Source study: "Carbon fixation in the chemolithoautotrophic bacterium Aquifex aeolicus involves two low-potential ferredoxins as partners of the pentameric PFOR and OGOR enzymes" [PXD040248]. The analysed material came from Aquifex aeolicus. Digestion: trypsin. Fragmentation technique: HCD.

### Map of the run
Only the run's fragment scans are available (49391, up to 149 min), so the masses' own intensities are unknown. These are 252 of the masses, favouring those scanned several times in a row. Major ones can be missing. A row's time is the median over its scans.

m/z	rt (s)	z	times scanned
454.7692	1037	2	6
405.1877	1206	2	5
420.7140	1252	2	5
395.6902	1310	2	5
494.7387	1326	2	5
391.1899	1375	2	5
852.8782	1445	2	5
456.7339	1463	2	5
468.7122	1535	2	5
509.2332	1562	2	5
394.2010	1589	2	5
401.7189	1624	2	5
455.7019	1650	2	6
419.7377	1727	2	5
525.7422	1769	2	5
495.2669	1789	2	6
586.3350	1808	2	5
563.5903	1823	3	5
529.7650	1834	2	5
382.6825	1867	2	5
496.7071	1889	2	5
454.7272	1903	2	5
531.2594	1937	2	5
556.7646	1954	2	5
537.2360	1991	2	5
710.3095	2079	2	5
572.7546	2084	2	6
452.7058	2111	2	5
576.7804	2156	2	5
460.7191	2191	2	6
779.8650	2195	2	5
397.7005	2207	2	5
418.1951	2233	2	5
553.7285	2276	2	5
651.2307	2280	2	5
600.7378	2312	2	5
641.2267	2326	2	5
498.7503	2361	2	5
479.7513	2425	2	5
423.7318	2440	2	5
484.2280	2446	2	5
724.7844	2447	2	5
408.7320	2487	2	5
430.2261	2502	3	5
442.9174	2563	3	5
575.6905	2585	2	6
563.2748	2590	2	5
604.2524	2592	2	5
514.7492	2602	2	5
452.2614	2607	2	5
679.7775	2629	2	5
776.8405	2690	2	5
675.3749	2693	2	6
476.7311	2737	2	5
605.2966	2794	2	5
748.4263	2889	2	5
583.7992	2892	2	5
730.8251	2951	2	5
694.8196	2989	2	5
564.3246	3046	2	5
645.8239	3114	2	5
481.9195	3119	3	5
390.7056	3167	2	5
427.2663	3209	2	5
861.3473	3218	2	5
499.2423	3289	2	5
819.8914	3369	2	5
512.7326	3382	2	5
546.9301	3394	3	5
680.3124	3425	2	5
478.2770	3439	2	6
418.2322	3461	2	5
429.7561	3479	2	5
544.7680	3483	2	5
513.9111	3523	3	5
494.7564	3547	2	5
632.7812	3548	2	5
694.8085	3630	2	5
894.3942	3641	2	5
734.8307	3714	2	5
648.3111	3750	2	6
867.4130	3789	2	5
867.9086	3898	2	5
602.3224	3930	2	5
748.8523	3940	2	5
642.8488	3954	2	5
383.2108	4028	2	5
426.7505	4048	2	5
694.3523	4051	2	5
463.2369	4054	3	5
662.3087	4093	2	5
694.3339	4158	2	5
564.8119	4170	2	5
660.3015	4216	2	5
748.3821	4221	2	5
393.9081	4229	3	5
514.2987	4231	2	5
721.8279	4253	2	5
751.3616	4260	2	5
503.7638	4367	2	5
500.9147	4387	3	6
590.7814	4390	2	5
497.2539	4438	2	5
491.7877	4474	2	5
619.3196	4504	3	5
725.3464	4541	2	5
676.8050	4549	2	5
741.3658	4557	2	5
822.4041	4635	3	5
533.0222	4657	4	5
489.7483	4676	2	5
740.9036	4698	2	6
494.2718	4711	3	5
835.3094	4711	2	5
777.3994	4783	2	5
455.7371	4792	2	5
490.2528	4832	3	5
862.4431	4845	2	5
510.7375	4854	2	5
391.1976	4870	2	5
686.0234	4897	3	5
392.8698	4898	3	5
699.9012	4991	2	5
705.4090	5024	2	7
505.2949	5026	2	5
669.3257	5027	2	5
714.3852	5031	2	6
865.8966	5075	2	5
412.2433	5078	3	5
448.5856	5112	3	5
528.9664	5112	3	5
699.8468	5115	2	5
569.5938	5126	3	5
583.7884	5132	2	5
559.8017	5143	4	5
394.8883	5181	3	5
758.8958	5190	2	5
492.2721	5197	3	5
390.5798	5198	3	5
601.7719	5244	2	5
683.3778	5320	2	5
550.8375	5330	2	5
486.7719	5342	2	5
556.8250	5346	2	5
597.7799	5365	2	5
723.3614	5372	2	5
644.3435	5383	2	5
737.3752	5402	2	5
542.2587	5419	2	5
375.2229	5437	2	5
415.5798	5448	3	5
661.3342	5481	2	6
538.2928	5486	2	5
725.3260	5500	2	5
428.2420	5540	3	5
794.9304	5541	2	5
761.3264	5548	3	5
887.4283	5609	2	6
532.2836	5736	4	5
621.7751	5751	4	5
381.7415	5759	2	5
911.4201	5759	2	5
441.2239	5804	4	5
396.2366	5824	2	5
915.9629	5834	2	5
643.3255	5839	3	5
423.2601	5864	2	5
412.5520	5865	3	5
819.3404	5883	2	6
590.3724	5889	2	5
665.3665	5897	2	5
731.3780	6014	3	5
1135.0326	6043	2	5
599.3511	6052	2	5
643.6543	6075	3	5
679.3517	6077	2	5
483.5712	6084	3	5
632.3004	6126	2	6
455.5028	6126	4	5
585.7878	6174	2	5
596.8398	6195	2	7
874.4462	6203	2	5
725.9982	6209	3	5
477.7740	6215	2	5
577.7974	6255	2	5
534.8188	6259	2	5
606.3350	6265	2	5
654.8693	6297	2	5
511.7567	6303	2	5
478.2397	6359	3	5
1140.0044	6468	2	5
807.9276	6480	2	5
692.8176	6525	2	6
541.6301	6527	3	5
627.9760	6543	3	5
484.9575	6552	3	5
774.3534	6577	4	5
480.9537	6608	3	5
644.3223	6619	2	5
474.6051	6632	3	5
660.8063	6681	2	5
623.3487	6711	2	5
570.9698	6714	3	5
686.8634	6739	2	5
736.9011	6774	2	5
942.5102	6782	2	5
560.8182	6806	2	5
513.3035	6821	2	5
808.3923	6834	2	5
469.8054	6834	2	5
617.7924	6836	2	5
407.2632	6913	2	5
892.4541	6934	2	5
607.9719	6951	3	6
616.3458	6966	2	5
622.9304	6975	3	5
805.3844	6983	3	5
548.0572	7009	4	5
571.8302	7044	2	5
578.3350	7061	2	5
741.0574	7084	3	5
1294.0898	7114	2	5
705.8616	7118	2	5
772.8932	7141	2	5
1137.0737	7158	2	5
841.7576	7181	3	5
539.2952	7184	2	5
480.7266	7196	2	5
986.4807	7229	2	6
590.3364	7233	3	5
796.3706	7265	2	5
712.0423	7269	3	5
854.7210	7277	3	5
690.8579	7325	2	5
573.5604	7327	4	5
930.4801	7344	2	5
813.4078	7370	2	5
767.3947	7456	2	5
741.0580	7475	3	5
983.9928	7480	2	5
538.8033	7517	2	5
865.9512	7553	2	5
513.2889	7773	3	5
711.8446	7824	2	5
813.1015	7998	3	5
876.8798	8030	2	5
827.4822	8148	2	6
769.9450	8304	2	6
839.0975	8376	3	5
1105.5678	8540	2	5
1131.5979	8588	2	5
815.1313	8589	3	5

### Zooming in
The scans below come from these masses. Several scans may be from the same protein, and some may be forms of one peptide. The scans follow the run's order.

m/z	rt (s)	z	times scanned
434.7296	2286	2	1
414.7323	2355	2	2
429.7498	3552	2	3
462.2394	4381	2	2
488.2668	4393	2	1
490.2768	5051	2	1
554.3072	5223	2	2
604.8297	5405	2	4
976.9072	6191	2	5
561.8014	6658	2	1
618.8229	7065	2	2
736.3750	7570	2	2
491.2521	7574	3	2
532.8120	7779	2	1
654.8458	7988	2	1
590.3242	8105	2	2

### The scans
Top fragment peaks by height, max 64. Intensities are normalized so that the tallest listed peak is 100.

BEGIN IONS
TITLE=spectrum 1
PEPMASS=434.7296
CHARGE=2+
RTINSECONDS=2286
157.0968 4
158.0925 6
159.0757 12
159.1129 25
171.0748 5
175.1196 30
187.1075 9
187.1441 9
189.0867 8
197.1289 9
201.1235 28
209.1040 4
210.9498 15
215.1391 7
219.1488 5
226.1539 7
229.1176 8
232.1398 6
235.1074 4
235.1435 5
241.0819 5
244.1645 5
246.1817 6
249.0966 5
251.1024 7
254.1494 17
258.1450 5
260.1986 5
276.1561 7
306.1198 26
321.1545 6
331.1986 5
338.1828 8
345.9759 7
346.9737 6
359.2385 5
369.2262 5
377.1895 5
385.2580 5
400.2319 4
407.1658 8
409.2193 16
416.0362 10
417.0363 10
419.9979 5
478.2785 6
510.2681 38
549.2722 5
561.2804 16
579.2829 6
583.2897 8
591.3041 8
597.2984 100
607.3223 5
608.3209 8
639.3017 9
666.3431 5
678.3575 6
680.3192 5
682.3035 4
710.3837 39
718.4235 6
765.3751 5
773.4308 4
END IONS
Ions assigned: 175.1196 is y1 +R, 338.1828 is y2 +Y, 409.2193 is y3 +A, 510.2681 is y4 +T, 597.2984 is y5 +S, 710.3837 is y6 +L, 159.0757 is b2 +GT, 158.0925 is y1-NH3, 321.1545 is y2-NH3, 579.2829 is y5-H2O, 254.1494 is b3-H2O, 244.1645 is a3, 171.0748 is internal ST-H2O, 187.1441 is internal TL-CO, 189.0867 is internal ST, 197.1289 is internal TL-H2O, 201.1235 is internal LS, 215.1391 is internal TL, 235.1074 is internal AY
Sequences that fit:
1. GTLSTAYR (confidence 99%)

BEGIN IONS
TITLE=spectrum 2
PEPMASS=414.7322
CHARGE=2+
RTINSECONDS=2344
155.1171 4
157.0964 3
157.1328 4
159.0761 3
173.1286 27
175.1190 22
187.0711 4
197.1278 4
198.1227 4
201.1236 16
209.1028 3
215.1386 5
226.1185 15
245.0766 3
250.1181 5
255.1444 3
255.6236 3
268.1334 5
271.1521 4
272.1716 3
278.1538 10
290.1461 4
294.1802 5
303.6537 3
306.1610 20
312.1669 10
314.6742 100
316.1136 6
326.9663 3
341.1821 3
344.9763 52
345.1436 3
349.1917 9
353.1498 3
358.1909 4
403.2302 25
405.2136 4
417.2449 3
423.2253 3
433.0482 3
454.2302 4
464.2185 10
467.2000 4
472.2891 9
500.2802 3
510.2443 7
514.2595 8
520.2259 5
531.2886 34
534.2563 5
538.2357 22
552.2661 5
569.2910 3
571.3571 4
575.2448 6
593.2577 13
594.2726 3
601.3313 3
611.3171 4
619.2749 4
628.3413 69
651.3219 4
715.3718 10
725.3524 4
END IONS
Ions assigned: 175.1190 is y1 +R, 290.1461 is y2 +D, 403.2302 is y3 +I, 531.2886 is y4 +Q, 628.3413 is y5 +P, 314.6742 is y5++, 715.3718 is y6 +S, 358.1909 is y6++, 201.1236 is b2 +LS, 514.2595 is y4-NH3, 611.3171 is y5-NH3, 306.1610 is y5-NH3++, 173.1286 is a2, 198.1227 is internal PQ-CO, 226.1185 is internal PQ, 454.2302 is internal PQID
Sequences that fit:
1. LSPQIDR (confidence 99%)

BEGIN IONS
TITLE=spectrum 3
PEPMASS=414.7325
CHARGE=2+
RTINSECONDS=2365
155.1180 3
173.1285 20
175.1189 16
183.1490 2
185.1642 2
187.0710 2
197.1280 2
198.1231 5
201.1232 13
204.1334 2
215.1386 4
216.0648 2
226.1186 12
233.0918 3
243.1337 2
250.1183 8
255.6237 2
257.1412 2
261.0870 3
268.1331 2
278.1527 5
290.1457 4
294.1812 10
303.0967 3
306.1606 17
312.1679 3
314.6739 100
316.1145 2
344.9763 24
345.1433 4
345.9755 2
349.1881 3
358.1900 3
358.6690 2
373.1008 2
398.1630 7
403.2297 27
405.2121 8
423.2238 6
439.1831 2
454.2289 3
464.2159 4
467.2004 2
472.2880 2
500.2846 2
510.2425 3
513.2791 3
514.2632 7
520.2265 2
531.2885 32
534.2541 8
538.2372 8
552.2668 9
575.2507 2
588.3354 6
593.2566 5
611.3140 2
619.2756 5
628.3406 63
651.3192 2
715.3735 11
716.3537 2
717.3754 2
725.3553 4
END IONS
Same precursor as scan 2 and at about the same time. Shared peaks include scan 2's y1, y2, y3, y4, y5, y5++, y6 and y6++.
Ions assigned: 175.1189 is y1 +R, 290.1457 is y2 +D, 403.2297 is y3 +I, 531.2885 is y4 +Q, 628.3406 is y5 +P, 314.6739 is y5++, 715.3735 is y6 +S, 358.1900 is y6++, 201.1232 is b2 +LS, 513.2791 is y4-H2O, 514.2632 is y4-NH3, 257.1412 is y4-H2O++, 611.3140 is y5-NH3, 306.1606 is y5-NH3++, 349.1881 is y6-H2O++, 173.1285 is a2, 198.1231 is internal PQ-CO, 226.1186 is internal PQ, 454.2289 is internal PQID
Sequences that fit:
1. LSPQIDR (confidence 99%)

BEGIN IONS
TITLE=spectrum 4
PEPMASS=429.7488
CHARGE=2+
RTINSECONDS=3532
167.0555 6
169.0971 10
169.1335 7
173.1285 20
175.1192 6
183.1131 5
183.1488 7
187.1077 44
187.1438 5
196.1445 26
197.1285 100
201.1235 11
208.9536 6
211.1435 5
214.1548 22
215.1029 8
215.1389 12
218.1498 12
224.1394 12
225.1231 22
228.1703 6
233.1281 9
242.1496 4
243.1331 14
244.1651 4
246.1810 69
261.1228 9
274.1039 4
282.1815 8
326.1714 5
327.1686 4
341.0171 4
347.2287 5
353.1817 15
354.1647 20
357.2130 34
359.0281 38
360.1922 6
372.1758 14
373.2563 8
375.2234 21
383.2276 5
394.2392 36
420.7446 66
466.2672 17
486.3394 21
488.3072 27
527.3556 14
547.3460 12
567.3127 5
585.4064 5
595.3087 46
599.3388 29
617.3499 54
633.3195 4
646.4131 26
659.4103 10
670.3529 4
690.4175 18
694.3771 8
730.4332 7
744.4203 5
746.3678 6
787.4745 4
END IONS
Ions assigned: 246.1810 is y2 +VK, 375.2234 is y3 +E, 488.3072 is y4 +I, 617.3499 is y5 +E, 730.4332 is y6 +I, 242.1496 is b2 +QI, 228.1703 is y2-H2O, 357.2130 is y3-H2O, 599.3388 is y5-H2O, 224.1394 is b2-H2O, 225.1231 is b2-NH3, 353.1817 is b3-H2O, 354.1647 is b3-NH3, 466.2672 is b4-H2O, 595.3087 is b5-H2O, 694.3771 is b6-H2O, 214.1548 is a2, 420.7446 is p-H2O++, 215.1389 is internal IE-CO, 243.1331 is internal IE, 372.1758 is internal EIE
Sequences that fit:
1. QIEIEVK (confidence 99%)
Apparently also in the isolation window: GDTVLVVR, charge 2, m/z 429.76; its peaks: 175.1192 is y1, 274.1039 is b3, 373.2563 is y3, 486.3394 is y4, 585.4064 is y5

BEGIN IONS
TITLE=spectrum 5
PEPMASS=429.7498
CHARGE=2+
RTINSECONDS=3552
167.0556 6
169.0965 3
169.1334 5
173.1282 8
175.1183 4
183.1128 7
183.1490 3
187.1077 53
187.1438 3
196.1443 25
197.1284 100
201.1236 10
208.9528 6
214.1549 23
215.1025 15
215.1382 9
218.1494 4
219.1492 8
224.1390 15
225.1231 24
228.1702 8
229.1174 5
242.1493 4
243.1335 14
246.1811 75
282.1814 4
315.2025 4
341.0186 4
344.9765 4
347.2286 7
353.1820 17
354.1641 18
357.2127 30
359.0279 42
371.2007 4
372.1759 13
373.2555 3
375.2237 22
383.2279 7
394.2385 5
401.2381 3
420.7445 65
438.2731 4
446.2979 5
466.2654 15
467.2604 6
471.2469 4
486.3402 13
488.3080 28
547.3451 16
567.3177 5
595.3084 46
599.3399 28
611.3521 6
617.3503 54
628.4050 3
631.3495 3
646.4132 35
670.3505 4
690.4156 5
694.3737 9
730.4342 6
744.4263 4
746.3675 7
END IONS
The same precursor as scan 4 and at about the same time. Recurring here: that scan's b2, y2, y3, y4, y5 and y6.
Ions assigned: 246.1811 is y2 +VK, 375.2237 is y3 +E, 488.3080 is y4 +I, 617.3503 is y5 +E, 730.4342 is y6 +I, 242.1493 is b2 +QI, 228.1702 is y2-H2O, 357.2127 is y3-H2O, 599.3399 is y5-H2O, 224.1390 is b2-H2O, 225.1231 is b2-NH3, 353.1820 is b3-H2O, 354.1641 is b3-NH3, 466.2654 is b4-H2O, 595.3084 is b5-H2O, 694.3737 is b6-H2O, 214.1549 is a2, 420.7445 is p-H2O++, 201.1236 is internal EV-CO, 215.1382 is internal IE-CO, 229.1174 is internal EV, 243.1335 is internal IE, 372.1759 is internal EIE, 471.2469 is internal EIEV
Sequences that fit:
1. QIEIEVK (confidence 98%)

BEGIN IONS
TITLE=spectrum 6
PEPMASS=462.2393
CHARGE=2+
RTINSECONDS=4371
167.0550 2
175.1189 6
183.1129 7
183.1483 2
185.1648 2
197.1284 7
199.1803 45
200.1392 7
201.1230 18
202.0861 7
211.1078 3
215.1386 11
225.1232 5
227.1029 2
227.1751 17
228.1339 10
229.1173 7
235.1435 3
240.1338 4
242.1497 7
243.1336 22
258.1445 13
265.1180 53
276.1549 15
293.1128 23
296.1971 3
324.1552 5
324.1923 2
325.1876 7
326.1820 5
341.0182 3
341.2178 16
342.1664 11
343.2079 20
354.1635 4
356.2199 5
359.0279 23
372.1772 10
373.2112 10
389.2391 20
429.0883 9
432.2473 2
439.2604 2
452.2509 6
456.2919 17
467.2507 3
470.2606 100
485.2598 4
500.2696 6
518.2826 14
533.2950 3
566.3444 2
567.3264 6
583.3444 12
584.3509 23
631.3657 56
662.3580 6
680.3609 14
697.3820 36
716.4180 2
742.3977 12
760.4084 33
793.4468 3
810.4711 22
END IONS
Ions assigned: 276.1549 is y2 +EK, 389.2391 is y3 +L, 518.2826 is y4 +E, 631.3657 is y5 +L, 760.4084 is y6 +E, 293.1128 is b2 +YE, 258.1445 is y2-H2O, 500.2696 is y4-H2O, 742.3977 is y6-H2O, 265.1180 is a2, 354.1635 is internal ELE-H2O, 356.2199 is internal LEL, 372.1772 is internal ELE, 485.2598 is internal ELEL
Sequences that fit:
1. YELELEK (confidence 99%)

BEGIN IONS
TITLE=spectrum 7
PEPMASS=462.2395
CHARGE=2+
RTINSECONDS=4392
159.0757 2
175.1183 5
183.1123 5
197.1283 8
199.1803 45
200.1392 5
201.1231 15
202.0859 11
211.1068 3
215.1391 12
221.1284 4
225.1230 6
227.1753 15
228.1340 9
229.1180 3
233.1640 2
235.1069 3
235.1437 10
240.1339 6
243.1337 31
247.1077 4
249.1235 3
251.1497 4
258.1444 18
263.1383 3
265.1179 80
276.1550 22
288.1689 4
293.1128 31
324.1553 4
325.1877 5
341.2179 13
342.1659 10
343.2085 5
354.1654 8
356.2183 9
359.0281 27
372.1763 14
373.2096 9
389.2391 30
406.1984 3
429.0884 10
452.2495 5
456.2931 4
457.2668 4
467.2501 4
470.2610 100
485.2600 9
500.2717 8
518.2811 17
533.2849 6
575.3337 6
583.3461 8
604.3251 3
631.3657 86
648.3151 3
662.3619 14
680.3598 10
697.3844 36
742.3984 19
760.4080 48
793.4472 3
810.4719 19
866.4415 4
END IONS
Same precursor as scan 6 and at about the same time. The peaks in common include scan 6's b2, y2, y3, y4, y5 and y6.
Ions assigned: 276.1550 is y2 +EK, 389.2391 is y3 +L, 518.2811 is y4 +E, 631.3657 is y5 +L, 760.4080 is y6 +E, 293.1128 is b2 +YE, 406.1984 is b3 +L, 258.1444 is y2-H2O, 500.2717 is y4-H2O, 742.3984 is y6-H2O, 265.1179 is a2, 354.1654 is internal ELE-H2O, 356.2183 is internal LEL, 372.1763 is internal ELE, 485.2600 is internal ELEL
Sequences that fit:
1. YELELEK (confidence 99%)

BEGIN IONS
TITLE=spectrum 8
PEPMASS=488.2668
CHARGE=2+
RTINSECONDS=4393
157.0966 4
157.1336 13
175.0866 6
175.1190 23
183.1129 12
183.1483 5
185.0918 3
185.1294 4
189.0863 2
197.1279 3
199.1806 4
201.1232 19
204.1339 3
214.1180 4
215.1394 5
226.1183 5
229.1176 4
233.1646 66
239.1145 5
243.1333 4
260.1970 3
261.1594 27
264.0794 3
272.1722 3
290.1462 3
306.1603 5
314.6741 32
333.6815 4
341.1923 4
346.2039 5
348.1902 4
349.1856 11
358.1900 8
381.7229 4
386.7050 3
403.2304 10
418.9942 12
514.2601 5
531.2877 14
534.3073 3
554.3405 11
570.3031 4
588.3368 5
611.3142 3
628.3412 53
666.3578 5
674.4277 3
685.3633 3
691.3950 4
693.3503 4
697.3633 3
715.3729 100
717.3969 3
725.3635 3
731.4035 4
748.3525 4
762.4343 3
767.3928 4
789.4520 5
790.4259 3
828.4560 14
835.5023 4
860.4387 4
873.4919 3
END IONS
Compared with scan 3, this peptide measures about 147.07 Da heavier. Shared peaks include that scan's y1, y2, y3, y4, y5, y5++, y6 and y6++. Moved by the same mass: that scan's b2 to 348.1902 (b3 here).
Ions assigned: 175.1190 is y1 +R, 290.1462 is y2 +D, 403.2304 is y3 +I, 531.2877 is y4 +Q, 628.3412 is y5 +P, 314.6741 is y5++, 715.3729 is y6 +S, 358.1900 is y6++, 828.4560 is y7 +L, 261.1594 is b2 +FL, 348.1902 is b3 +S, 514.2601 is y4-NH3, 611.3142 is y5-NH3, 306.1603 is y5-NH3++, 697.3633 is y6-H2O, 349.1856 is y6-H2O++, 233.1646 is a2, 157.0966 is internal SP-CO, 183.1129 is internal LS-H2O, 185.0918 is internal SP, 201.1232 is internal LS, 226.1183 is internal PQ, 229.1176 is internal ID
Sequences that fit:
1. FLSPQIDR (confidence 99%)

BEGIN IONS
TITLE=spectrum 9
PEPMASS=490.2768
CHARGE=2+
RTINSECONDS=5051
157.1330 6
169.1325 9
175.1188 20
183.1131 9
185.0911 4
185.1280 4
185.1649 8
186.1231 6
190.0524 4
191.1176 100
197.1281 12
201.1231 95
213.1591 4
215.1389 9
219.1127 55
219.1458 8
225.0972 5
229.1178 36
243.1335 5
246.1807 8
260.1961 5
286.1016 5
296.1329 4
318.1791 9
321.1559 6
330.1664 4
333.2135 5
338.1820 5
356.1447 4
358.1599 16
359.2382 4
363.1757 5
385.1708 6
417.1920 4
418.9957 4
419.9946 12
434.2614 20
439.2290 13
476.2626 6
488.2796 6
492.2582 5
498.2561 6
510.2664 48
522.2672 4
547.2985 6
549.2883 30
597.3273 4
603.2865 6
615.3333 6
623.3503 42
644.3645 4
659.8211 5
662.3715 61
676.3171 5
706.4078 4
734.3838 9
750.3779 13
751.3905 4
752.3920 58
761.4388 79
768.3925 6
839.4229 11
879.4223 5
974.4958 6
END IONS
Ions assigned: 246.1807 is y2 +VK, 333.2135 is y3 +S, 434.2614 is y4 +T, 549.2883 is y5 +D, 662.3715 is y6 +L, 761.4388 is y7 +V, 219.1127 is b2 +AF, 318.1791 is b3 +V, 644.3645 is y6-H2O, 191.1176 is a2, 330.1664 is internal LDT
Sequences that fit:
1. AFVLDTSVK (confidence 99%)

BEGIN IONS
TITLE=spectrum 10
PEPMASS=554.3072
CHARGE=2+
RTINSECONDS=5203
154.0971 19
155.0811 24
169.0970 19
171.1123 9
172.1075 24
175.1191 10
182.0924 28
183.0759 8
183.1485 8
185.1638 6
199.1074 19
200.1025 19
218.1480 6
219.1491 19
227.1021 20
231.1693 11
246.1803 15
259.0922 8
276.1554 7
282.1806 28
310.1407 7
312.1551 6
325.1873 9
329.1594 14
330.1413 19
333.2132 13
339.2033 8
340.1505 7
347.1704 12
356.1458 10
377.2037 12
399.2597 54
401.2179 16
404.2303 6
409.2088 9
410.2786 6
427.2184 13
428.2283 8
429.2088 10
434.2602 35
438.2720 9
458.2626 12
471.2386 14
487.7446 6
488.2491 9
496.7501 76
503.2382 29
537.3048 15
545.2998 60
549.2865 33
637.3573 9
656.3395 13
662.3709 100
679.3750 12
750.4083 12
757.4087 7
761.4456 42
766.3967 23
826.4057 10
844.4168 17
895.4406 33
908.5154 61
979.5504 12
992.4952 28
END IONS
Compared with scan 9, the neutral mass is about 128.06 Da heavier. The peaks in common include scan 9's y2, y3, y4, y5, y6 and y7. Moved by the same mass: scan 9's b2 to 347.1704 (b3 here).
Ions assigned: 246.1803 is y2 +VK, 333.2132 is y3 +S, 434.2602 is y4 +T, 549.2865 is y5 +D, 662.3709 is y6 +L, 761.4456 is y7 +V, 908.5154 is y8 +F, 979.5504 is y9 +A, 200.1025 is b2 +QA, 347.1704 is b3 +F, 182.0924 is b2-H2O, 183.0759 is b2-NH3, 329.1594 is b3-H2O, 330.1413 is b3-NH3, 428.2283 is b4-H2O, 429.2088 is b4-NH3, 656.3395 is b6-H2O, 844.4168 is b8-H2O, 172.1075 is a2, 545.2998 is p-H2O++
Sequences that fit:
1. QAFVLDTSVK (confidence 99%)

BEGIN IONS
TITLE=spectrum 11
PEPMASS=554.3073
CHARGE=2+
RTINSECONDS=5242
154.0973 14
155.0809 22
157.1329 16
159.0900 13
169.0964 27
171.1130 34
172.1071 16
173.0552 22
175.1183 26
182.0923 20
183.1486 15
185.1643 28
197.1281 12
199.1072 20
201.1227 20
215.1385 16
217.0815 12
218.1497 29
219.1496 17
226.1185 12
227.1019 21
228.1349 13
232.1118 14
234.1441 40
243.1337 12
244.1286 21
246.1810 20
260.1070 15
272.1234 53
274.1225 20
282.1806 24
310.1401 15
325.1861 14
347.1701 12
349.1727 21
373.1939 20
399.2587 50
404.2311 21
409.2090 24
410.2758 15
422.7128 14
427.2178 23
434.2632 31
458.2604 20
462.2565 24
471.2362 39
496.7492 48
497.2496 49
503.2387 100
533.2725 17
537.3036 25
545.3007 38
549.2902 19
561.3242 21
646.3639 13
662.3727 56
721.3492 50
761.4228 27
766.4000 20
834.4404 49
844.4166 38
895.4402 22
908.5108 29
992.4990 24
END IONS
The same precursor as scan 10. The peaks in common include scan 10's b3, y2, y4, y5, y6 and y8.
Ions assigned: 246.1810 is y2 +VK, 434.2632 is y4 +TS, 549.2902 is y5 +D, 662.3727 is y6 +L, 908.5108 is y8 +FV, 347.1701 is b3 +QAF, 182.0923 is b2-H2O, 844.4166 is b8-H2O, 172.1071 is a2, 545.3007 is p-H2O++
Sequences that fit:
1. QAFVLDTSVK (confidence 99%)

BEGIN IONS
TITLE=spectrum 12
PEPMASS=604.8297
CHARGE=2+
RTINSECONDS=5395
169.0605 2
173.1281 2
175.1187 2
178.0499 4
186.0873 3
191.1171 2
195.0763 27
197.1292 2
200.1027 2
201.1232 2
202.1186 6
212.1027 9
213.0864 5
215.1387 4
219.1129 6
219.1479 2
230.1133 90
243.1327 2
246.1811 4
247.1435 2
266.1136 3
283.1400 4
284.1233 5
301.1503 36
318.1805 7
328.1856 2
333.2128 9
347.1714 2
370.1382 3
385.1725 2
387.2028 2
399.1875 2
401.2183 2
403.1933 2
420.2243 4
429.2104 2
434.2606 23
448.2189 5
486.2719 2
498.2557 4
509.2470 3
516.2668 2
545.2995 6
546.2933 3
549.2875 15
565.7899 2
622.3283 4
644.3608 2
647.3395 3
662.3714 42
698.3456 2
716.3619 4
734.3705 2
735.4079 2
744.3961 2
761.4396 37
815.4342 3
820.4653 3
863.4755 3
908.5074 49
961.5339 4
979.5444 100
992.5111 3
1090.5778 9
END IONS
Compared with scan 11, the neutral mass is about 101.04 Da heavier. Recurring here: that scan's y2, y4, y5, y6 and y8. Shifted by that mass: that scan's b3 to 448.2189 (b4 here).
Ions assigned: 246.1811 is y2 +VK, 333.2128 is y3 +S, 434.2606 is y4 +T, 549.2875 is y5 +D, 662.3714 is y6 +L, 761.4396 is y7 +V, 908.5074 is y8 +F, 979.5444 is y9 +A, 230.1133 is b2 +TQ, 301.1503 is b3 +A, 448.2189 is b4 +F, 644.3608 is y6-H2O, 961.5339 is y9-H2O, 1090.5778 is y10-NH3, 545.2995 is y10-H2O++, 212.1027 is b2-H2O, 213.0864 is b2-NH3, 283.1400 is b3-H2O, 284.1233 is b3-NH3, 202.1186 is a2, 420.2243 is a4, 191.1171 is internal AF-CO, 200.1027 is internal QA, 219.1129 is internal AF, 219.1479 is internal FV-CO, 247.1435 is internal FV, 318.1805 is internal AFV, 328.1856 is internal VLD, 347.1714 is internal QAF
Sequences that fit:
1. TQAFVLDTSVK (confidence 99%)

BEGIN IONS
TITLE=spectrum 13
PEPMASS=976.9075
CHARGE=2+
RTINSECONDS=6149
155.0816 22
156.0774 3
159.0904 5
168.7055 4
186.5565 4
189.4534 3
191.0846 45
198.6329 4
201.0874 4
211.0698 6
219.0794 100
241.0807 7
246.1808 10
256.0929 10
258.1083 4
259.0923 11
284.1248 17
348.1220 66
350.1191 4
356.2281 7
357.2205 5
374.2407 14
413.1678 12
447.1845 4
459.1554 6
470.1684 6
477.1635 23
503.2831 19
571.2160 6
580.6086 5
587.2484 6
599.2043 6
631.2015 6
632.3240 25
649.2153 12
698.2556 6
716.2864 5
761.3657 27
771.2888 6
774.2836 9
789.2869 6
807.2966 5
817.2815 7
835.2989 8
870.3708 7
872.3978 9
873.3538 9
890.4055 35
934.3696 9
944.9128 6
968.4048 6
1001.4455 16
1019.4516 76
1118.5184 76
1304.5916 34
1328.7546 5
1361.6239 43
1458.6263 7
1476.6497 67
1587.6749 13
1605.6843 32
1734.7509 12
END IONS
Ions assigned: no assignments
Sequences that fit: none found

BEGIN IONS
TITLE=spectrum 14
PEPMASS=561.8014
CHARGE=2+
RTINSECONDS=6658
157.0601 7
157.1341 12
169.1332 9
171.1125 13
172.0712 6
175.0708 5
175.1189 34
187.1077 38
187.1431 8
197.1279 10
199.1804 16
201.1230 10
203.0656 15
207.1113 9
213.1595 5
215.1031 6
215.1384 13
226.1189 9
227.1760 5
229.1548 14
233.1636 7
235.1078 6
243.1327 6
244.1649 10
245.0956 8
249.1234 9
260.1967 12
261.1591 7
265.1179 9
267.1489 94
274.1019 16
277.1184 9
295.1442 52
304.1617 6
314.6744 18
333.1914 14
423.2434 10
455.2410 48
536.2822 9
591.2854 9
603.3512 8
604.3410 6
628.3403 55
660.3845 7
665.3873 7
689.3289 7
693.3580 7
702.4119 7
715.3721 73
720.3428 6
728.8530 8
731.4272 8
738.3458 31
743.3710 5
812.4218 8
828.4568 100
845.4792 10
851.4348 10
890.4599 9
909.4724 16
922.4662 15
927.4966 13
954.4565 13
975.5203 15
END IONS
Relative to scan 8, the neutral mass is about 147.07 Da heavier. Recurring here: scan 8's y1, y5, y5++, y6 and y7.
Ions assigned: 175.1189 is y1 +R, 628.3403 is y5, 314.6744 is y5++, 715.3721 is y6 +S, 828.4568 is y7 +L, 975.5203 is y8 +F, 295.1442 is b2 +FF, 267.1489 is a2, 201.1230 is internal LS, 226.1189 is internal PQ, 233.1636 is internal FL-CO, 261.1591 is internal FL
Sequences that fit:
1. FFLSPQIDR (confidence 99%)

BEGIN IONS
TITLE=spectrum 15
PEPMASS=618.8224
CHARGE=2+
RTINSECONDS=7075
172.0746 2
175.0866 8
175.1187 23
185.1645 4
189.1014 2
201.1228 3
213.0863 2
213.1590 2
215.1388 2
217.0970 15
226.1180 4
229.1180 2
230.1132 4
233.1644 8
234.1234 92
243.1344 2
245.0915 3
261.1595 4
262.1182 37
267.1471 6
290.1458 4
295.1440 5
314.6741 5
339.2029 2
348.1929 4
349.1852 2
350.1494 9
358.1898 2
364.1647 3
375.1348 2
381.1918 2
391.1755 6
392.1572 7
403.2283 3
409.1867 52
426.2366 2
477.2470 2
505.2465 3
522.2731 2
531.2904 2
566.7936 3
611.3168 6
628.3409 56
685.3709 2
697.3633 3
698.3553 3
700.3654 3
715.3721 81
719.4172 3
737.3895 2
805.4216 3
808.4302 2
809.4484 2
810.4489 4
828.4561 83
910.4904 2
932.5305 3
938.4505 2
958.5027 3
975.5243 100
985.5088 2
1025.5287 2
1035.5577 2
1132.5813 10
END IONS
Compared with scan 14, the neutral mass is about 114.04 Da heavier. Recurring here: that scan's y1, y5, y5++, y6, y7 and y8. Shifted by that mass: that scan's b2 to 409.1867 (b3 here).
Ions assigned: 175.1187 is y1 +R, 290.1458 is y2 +D, 403.2283 is y3 +I, 531.2904 is y4 +Q, 628.3409 is y5 +P, 314.6741 is y5++, 715.3721 is y6 +S, 358.1898 is y6++, 828.4561 is y7 +L, 975.5243 is y8 +F, 262.1182 is b2 +NF, 409.1867 is b3 +F, 522.2731 is b4 +L, 611.3168 is y5-NH3, 697.3633 is y6-H2O, 349.1852 is y6-H2O++, 810.4489 is y7-H2O, 958.5027 is y8-NH3, 245.0915 is b2-NH3, 391.1755 is b3-H2O, 392.1572 is b3-NH3, 505.2465 is b4-NH3, 234.1234 is a2, 381.1918 is a3, 201.1228 is internal LS, 226.1180 is internal PQ, 229.1180 is internal ID, 233.1644 is internal FL-CO, 261.1595 is internal FL, 267.1471 is internal FF-CO, 295.1440 is internal FF, 339.2029 is internal PQI, 348.1929 is internal FLS, 426.2366 is internal LSPQ
Sequences that fit:
1. NFFLSPQIDR (confidence 99%)
Apparently also in the isolation window: HVVVIGGGVGGIATAYNLR, charge 3, m/z 618.35; its peaks: 719.4172 is b8, 737.3895 is y6, 808.4302 is y7, 932.5305 is b11, 1035.5577 is y10

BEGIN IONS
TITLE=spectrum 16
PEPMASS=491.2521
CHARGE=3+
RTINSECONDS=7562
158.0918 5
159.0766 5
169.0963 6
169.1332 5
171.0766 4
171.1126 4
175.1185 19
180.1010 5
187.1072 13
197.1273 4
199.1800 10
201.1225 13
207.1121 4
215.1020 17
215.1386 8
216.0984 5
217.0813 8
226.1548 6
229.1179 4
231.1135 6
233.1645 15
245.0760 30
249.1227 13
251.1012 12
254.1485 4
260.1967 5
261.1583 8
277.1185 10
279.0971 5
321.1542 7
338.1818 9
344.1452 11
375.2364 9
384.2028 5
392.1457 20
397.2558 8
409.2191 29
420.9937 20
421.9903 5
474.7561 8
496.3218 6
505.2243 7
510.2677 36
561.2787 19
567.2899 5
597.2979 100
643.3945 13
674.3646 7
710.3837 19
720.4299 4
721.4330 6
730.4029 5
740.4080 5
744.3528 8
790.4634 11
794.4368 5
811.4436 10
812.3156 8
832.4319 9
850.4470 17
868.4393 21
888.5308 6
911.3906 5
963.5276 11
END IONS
Compared with scan 1, the neutral mass is about 603.29 Da heavier. Recurring here: that scan's y1, y2, y3, y4, y5 and y6.
Ions assigned: 175.1185 is y1 +R, 338.1818 is y2 +Y, 409.2191 is y3 +A, 510.2677 is y4 +T, 597.2979 is y5 +S, 710.3837 is y6 +L, 215.1020 is b2 +VD, 344.1452 is b3 +E, 158.0918 is y1-NH3, 321.1542 is y2-NH3, 850.4470 is y8-H2O, 963.5276 is y9-H2O, 744.3528 is b7-H2O, 187.1072 is a2, 159.0766 is internal GT, 171.1126 is internal LG, 197.1273 is internal TL-H2O, 201.1225 is internal LS, 215.1386 is internal TL, 217.0813 is internal DE-CO, 233.1645 is internal FL-CO, 245.0760 is internal DE, 249.1227 is internal EF-CO, 261.1583 is internal FL, 277.1185 is internal EF, 392.1457 is internal DEF
Sequences that fit:
1. VDEFLGTLSTAYR (confidence 99%)

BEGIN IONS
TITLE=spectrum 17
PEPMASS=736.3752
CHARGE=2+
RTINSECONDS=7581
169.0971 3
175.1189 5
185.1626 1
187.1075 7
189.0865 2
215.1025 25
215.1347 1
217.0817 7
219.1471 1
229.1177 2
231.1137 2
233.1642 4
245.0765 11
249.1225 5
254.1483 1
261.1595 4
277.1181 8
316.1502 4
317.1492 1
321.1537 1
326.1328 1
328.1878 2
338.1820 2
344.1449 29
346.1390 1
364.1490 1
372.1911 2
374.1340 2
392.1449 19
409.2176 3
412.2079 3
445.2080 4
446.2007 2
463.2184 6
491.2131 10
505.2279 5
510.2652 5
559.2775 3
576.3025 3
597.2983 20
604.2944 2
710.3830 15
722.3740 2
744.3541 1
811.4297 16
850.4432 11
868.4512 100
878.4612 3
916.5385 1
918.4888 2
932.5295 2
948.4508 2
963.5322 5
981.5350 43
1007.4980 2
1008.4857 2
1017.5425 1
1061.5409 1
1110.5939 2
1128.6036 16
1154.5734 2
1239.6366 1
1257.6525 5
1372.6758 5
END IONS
The same neutral mass as scan 16, at another charge and at about the same time. Recurring here: scan 16's b2, b3, y1, y2, y3, y4, y5 and y6.
Ions assigned: 175.1189 is y1 +R, 338.1820 is y2 +Y, 409.2176 is y3 +A, 510.2652 is y4 +T, 597.2983 is y5 +S, 710.3830 is y6 +L, 811.4297 is y7 +T, 868.4512 is y8 +G, 981.5350 is y9 +L, 1128.6036 is y10 +F, 1257.6525 is y11 +E, 1372.6758 is y12 +D, 215.1025 is b2 +VD, 344.1449 is b3 +E, 491.2131 is b4 +F, 604.2944 is b5 +L, 321.1537 is y2-NH3, 850.4432 is y8-H2O, 963.5322 is y9-H2O, 1110.5939 is y10-H2O, 1239.6366 is y11-H2O, 326.1328 is b3-H2O, 744.3541 is b7-H2O, 187.1075 is a2, 316.1502 is a3, 463.2184 is a4, 576.3025 is a5, 189.0865 is internal ST, 217.0817 is internal DE-CO, 233.1642 is internal FL-CO, 245.0765 is internal DE, 249.1225 is internal EF-CO, 261.1595 is internal FL, 277.1181 is internal EF, 374.1340 is internal DEF-H2O, 392.1449 is internal DEF, 505.2279 is internal DEFL
Sequences that fit:
1. VDEFLGTLSTAYR (confidence 99%)

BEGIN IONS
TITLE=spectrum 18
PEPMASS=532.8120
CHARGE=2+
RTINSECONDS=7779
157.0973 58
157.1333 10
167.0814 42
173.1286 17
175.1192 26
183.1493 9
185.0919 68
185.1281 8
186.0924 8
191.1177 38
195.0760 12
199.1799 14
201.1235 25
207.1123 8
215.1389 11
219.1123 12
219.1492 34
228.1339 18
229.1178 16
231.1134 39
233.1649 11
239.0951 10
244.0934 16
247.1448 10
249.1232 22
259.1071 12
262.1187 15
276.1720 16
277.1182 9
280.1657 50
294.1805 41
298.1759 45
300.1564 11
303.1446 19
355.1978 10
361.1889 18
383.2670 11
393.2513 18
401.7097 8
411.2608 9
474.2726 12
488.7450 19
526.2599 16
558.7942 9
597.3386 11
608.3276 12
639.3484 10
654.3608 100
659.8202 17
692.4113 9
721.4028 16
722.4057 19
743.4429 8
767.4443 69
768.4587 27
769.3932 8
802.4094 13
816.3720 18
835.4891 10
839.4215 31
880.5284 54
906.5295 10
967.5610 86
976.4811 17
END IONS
Ions assigned: 294.1805 is y2 +FK, 393.2513 is y3 +V, 597.3386 is y5 +GF, 654.3608 is y6 +G, 767.4443 is y7 +I, 880.5284 is y8 +L, 967.5610 is y9 +S, 185.0919 is b2 +PS, 298.1759 is b3 +L, 411.2608 is b4 +I, 276.1720 is y2-H2O, 167.0814 is b2-H2O, 280.1657 is b3-H2O, 157.0973 is a2, 383.2670 is a4, 173.1286 is internal SL-CO, 201.1235 is internal SL, 219.1492 is internal FV-CO, 228.1339 is internal IGG, 247.1448 is internal FV, 262.1187 is internal GGF, 361.1889 is internal GGFV
Sequences that fit:
1. PSLIGGFVFK (confidence 99%)

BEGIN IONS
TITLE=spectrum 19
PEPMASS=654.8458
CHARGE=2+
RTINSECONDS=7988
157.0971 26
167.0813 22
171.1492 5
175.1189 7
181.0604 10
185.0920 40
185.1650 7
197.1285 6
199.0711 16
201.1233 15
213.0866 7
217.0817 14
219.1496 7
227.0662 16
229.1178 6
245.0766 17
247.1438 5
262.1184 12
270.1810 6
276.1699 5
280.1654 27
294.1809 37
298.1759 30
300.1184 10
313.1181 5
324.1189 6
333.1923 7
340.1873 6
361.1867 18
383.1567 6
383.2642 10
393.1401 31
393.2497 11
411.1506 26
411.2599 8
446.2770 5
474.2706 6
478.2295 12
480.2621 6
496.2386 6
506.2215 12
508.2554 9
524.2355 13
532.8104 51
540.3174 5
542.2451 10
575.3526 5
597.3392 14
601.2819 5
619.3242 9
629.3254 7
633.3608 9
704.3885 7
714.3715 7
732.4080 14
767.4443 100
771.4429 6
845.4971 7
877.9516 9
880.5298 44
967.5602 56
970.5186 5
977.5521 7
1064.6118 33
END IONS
Against scan 18, this peptide measures about 244.07 Da heavier. Shared peaks include that scan's y2, y3, y5, y7, y8 and y9. Shifted by that mass: that scan's b3 to 542.2451 (b5 here).
Ions assigned: 294.1809 is y2 +FK, 393.2497 is y3 +V, 540.3174 is y4 +F, 597.3392 is y5 +G, 767.4443 is y7 +IG, 880.5298 is y8 +L, 967.5602 is y9 +S, 1064.6118 is y10 +P, 532.8104 is y10++, 245.0766 is b2 +ED, 542.2451 is b5 +PSL, 276.1699 is y2-H2O, 227.0662 is b2-H2O, 324.1189 is b3-H2O, 411.1506 is b4-H2O, 524.2355 is b5-H2O, 217.0817 is a2, 157.0971 is internal PS-CO, 167.0813 is internal PS-H2O, 185.0920 is internal PS, 201.1233 is internal SL, 213.0866 is internal DP, 219.1496 is internal FV-CO, 247.1438 is internal FV, 262.1184 is internal GGF, 280.1654 is internal PSL-H2O, 298.1759 is internal PSL, 300.1184 is internal DPS, 361.1867 is internal GGFV, 411.2599 is internal PSLI
Sequences that fit:
1. EDPSLIGGFVFK (confidence 99%)

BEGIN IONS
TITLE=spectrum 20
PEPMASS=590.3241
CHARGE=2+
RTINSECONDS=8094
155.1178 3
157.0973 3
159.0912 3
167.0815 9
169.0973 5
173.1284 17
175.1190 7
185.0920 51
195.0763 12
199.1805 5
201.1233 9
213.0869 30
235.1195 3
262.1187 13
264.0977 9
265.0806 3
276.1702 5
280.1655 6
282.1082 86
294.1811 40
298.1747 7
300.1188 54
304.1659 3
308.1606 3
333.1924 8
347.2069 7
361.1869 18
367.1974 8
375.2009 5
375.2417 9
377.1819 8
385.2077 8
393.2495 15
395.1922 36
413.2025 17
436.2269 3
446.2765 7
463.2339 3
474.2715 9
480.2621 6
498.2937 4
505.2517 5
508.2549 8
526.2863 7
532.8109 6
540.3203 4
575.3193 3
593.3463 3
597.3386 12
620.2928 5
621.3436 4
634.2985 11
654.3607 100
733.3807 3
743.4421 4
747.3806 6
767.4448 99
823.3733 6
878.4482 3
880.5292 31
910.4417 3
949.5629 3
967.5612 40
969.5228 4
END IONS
Against scan 18, this peptide measures about 115.02 Da heavier. Shared peaks include that scan's y2, y3, y5, y6, y7, y8 and y9. Moved by the same mass: scan 18's b2 to 300.1188 (b3 here), b3 to 413.2025 (b4 here), b4 to 526.2863 (b5 here).
Ions assigned: 294.1811 is y2 +FK, 393.2495 is y3 +V, 540.3203 is y4 +F, 597.3386 is y5 +G, 654.3607 is y6 +G, 767.4448 is y7 +I, 880.5292 is y8 +L, 967.5612 is y9 +S, 532.8109 is y10++ +P, 213.0869 is b2 +DP, 300.1188 is b3 +S, 413.2025 is b4 +L, 526.2863 is b5 +I, 276.1702 is y2-H2O, 375.2417 is y3-H2O, 195.0763 is b2-H2O, 282.1082 is b3-H2O, 395.1922 is b4-H2O, 185.0920 is a2, 385.2077 is a4, 498.2937 is a5, 173.1284 is internal SL-CO, 201.1233 is internal SL, 262.1187 is internal GGF, 280.1655 is internal PSL-H2O, 298.1747 is internal PSL, 304.1659 is internal GFV, 361.1869 is internal GGFV, 375.2009 is internal IGGF
Sequences that fit:
1. DPSLIGGFVFK (confidence 99%)

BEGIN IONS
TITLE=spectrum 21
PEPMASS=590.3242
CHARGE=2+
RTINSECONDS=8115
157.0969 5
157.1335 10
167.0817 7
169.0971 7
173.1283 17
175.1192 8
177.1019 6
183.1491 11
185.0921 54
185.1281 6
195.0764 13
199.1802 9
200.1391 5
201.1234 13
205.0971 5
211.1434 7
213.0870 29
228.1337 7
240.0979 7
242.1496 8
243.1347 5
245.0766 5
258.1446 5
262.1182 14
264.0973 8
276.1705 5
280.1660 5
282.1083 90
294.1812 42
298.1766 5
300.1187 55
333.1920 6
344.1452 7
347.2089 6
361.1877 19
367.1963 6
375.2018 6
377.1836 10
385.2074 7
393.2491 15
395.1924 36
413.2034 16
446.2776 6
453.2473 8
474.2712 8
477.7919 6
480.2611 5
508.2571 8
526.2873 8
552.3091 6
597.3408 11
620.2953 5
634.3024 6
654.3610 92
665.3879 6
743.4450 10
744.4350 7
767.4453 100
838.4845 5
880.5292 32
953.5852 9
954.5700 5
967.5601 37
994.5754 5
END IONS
Same precursor as scan 20 and at about the same time. Shared peaks include scan 20's b5, y2, y3, y5, y6, y7, y8 and y9.
Ions assigned: 294.1812 is y2 +FK, 393.2491 is y3 +V, 597.3408 is y5 +GF, 654.3610 is y6 +G, 767.4453 is y7 +I, 880.5292 is y8 +L, 967.5601 is y9 +S, 213.0870 is b2 +DP, 300.1187 is b3 +S, 413.2034 is b4 +L, 526.2873 is b5 +I, 276.1705 is y2-H2O, 195.0764 is b2-H2O, 282.1083 is b3-H2O, 395.1924 is b4-H2O, 185.0921 is a2, 385.2074 is a4, 173.1283 is internal SL-CO, 177.1019 is internal GF-CO, 201.1234 is internal SL, 205.0971 is internal GF, 228.1337 is internal IGG, 262.1182 is internal GGF, 280.1660 is internal PSL-H2O, 298.1766 is internal PSL, 361.1877 is internal GGFV, 375.2018 is internal IGGF
Sequences that fit:
1. DPSLIGGFVFK (confidence 99%)

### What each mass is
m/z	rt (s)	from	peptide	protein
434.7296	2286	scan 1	GTLSTAYR	atpH
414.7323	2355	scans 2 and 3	LSPQIDR	atpH
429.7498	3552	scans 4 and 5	QIEIEVK	atpH
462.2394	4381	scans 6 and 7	YELELEK	atpH
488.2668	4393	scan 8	FLSPQIDR	atpH
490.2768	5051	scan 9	AFVLDTSVK	atpH
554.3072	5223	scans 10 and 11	QAFVLDTSVK	atpH
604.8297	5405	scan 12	TQAFVLDTSVK	atpH
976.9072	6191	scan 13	unknown	-
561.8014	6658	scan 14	FFLSPQIDR	atpH
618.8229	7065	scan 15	NFFLSPQIDR	atpH
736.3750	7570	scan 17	VDEFLGTLSTAYR	atpH
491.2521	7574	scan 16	VDEFLGTLSTAYR	atpH
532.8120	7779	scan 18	PSLIGGFVFK	atpH
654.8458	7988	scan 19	EDPSLIGGFVFK	atpH
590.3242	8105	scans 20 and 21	DPSLIGGFVFK	atpH

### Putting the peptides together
- Scans 1, 2, 3, 4, 5, 6, 7, 8, 9, 10, 11, 12, 14, 15, 16, 17, 18, 19, 20 and 21: 14 peptides of ATP synthase subunit delta (atpH, O67527). These scans cover residues 29-41, 48-57, 100-106 and 140-169 of its 181 residues.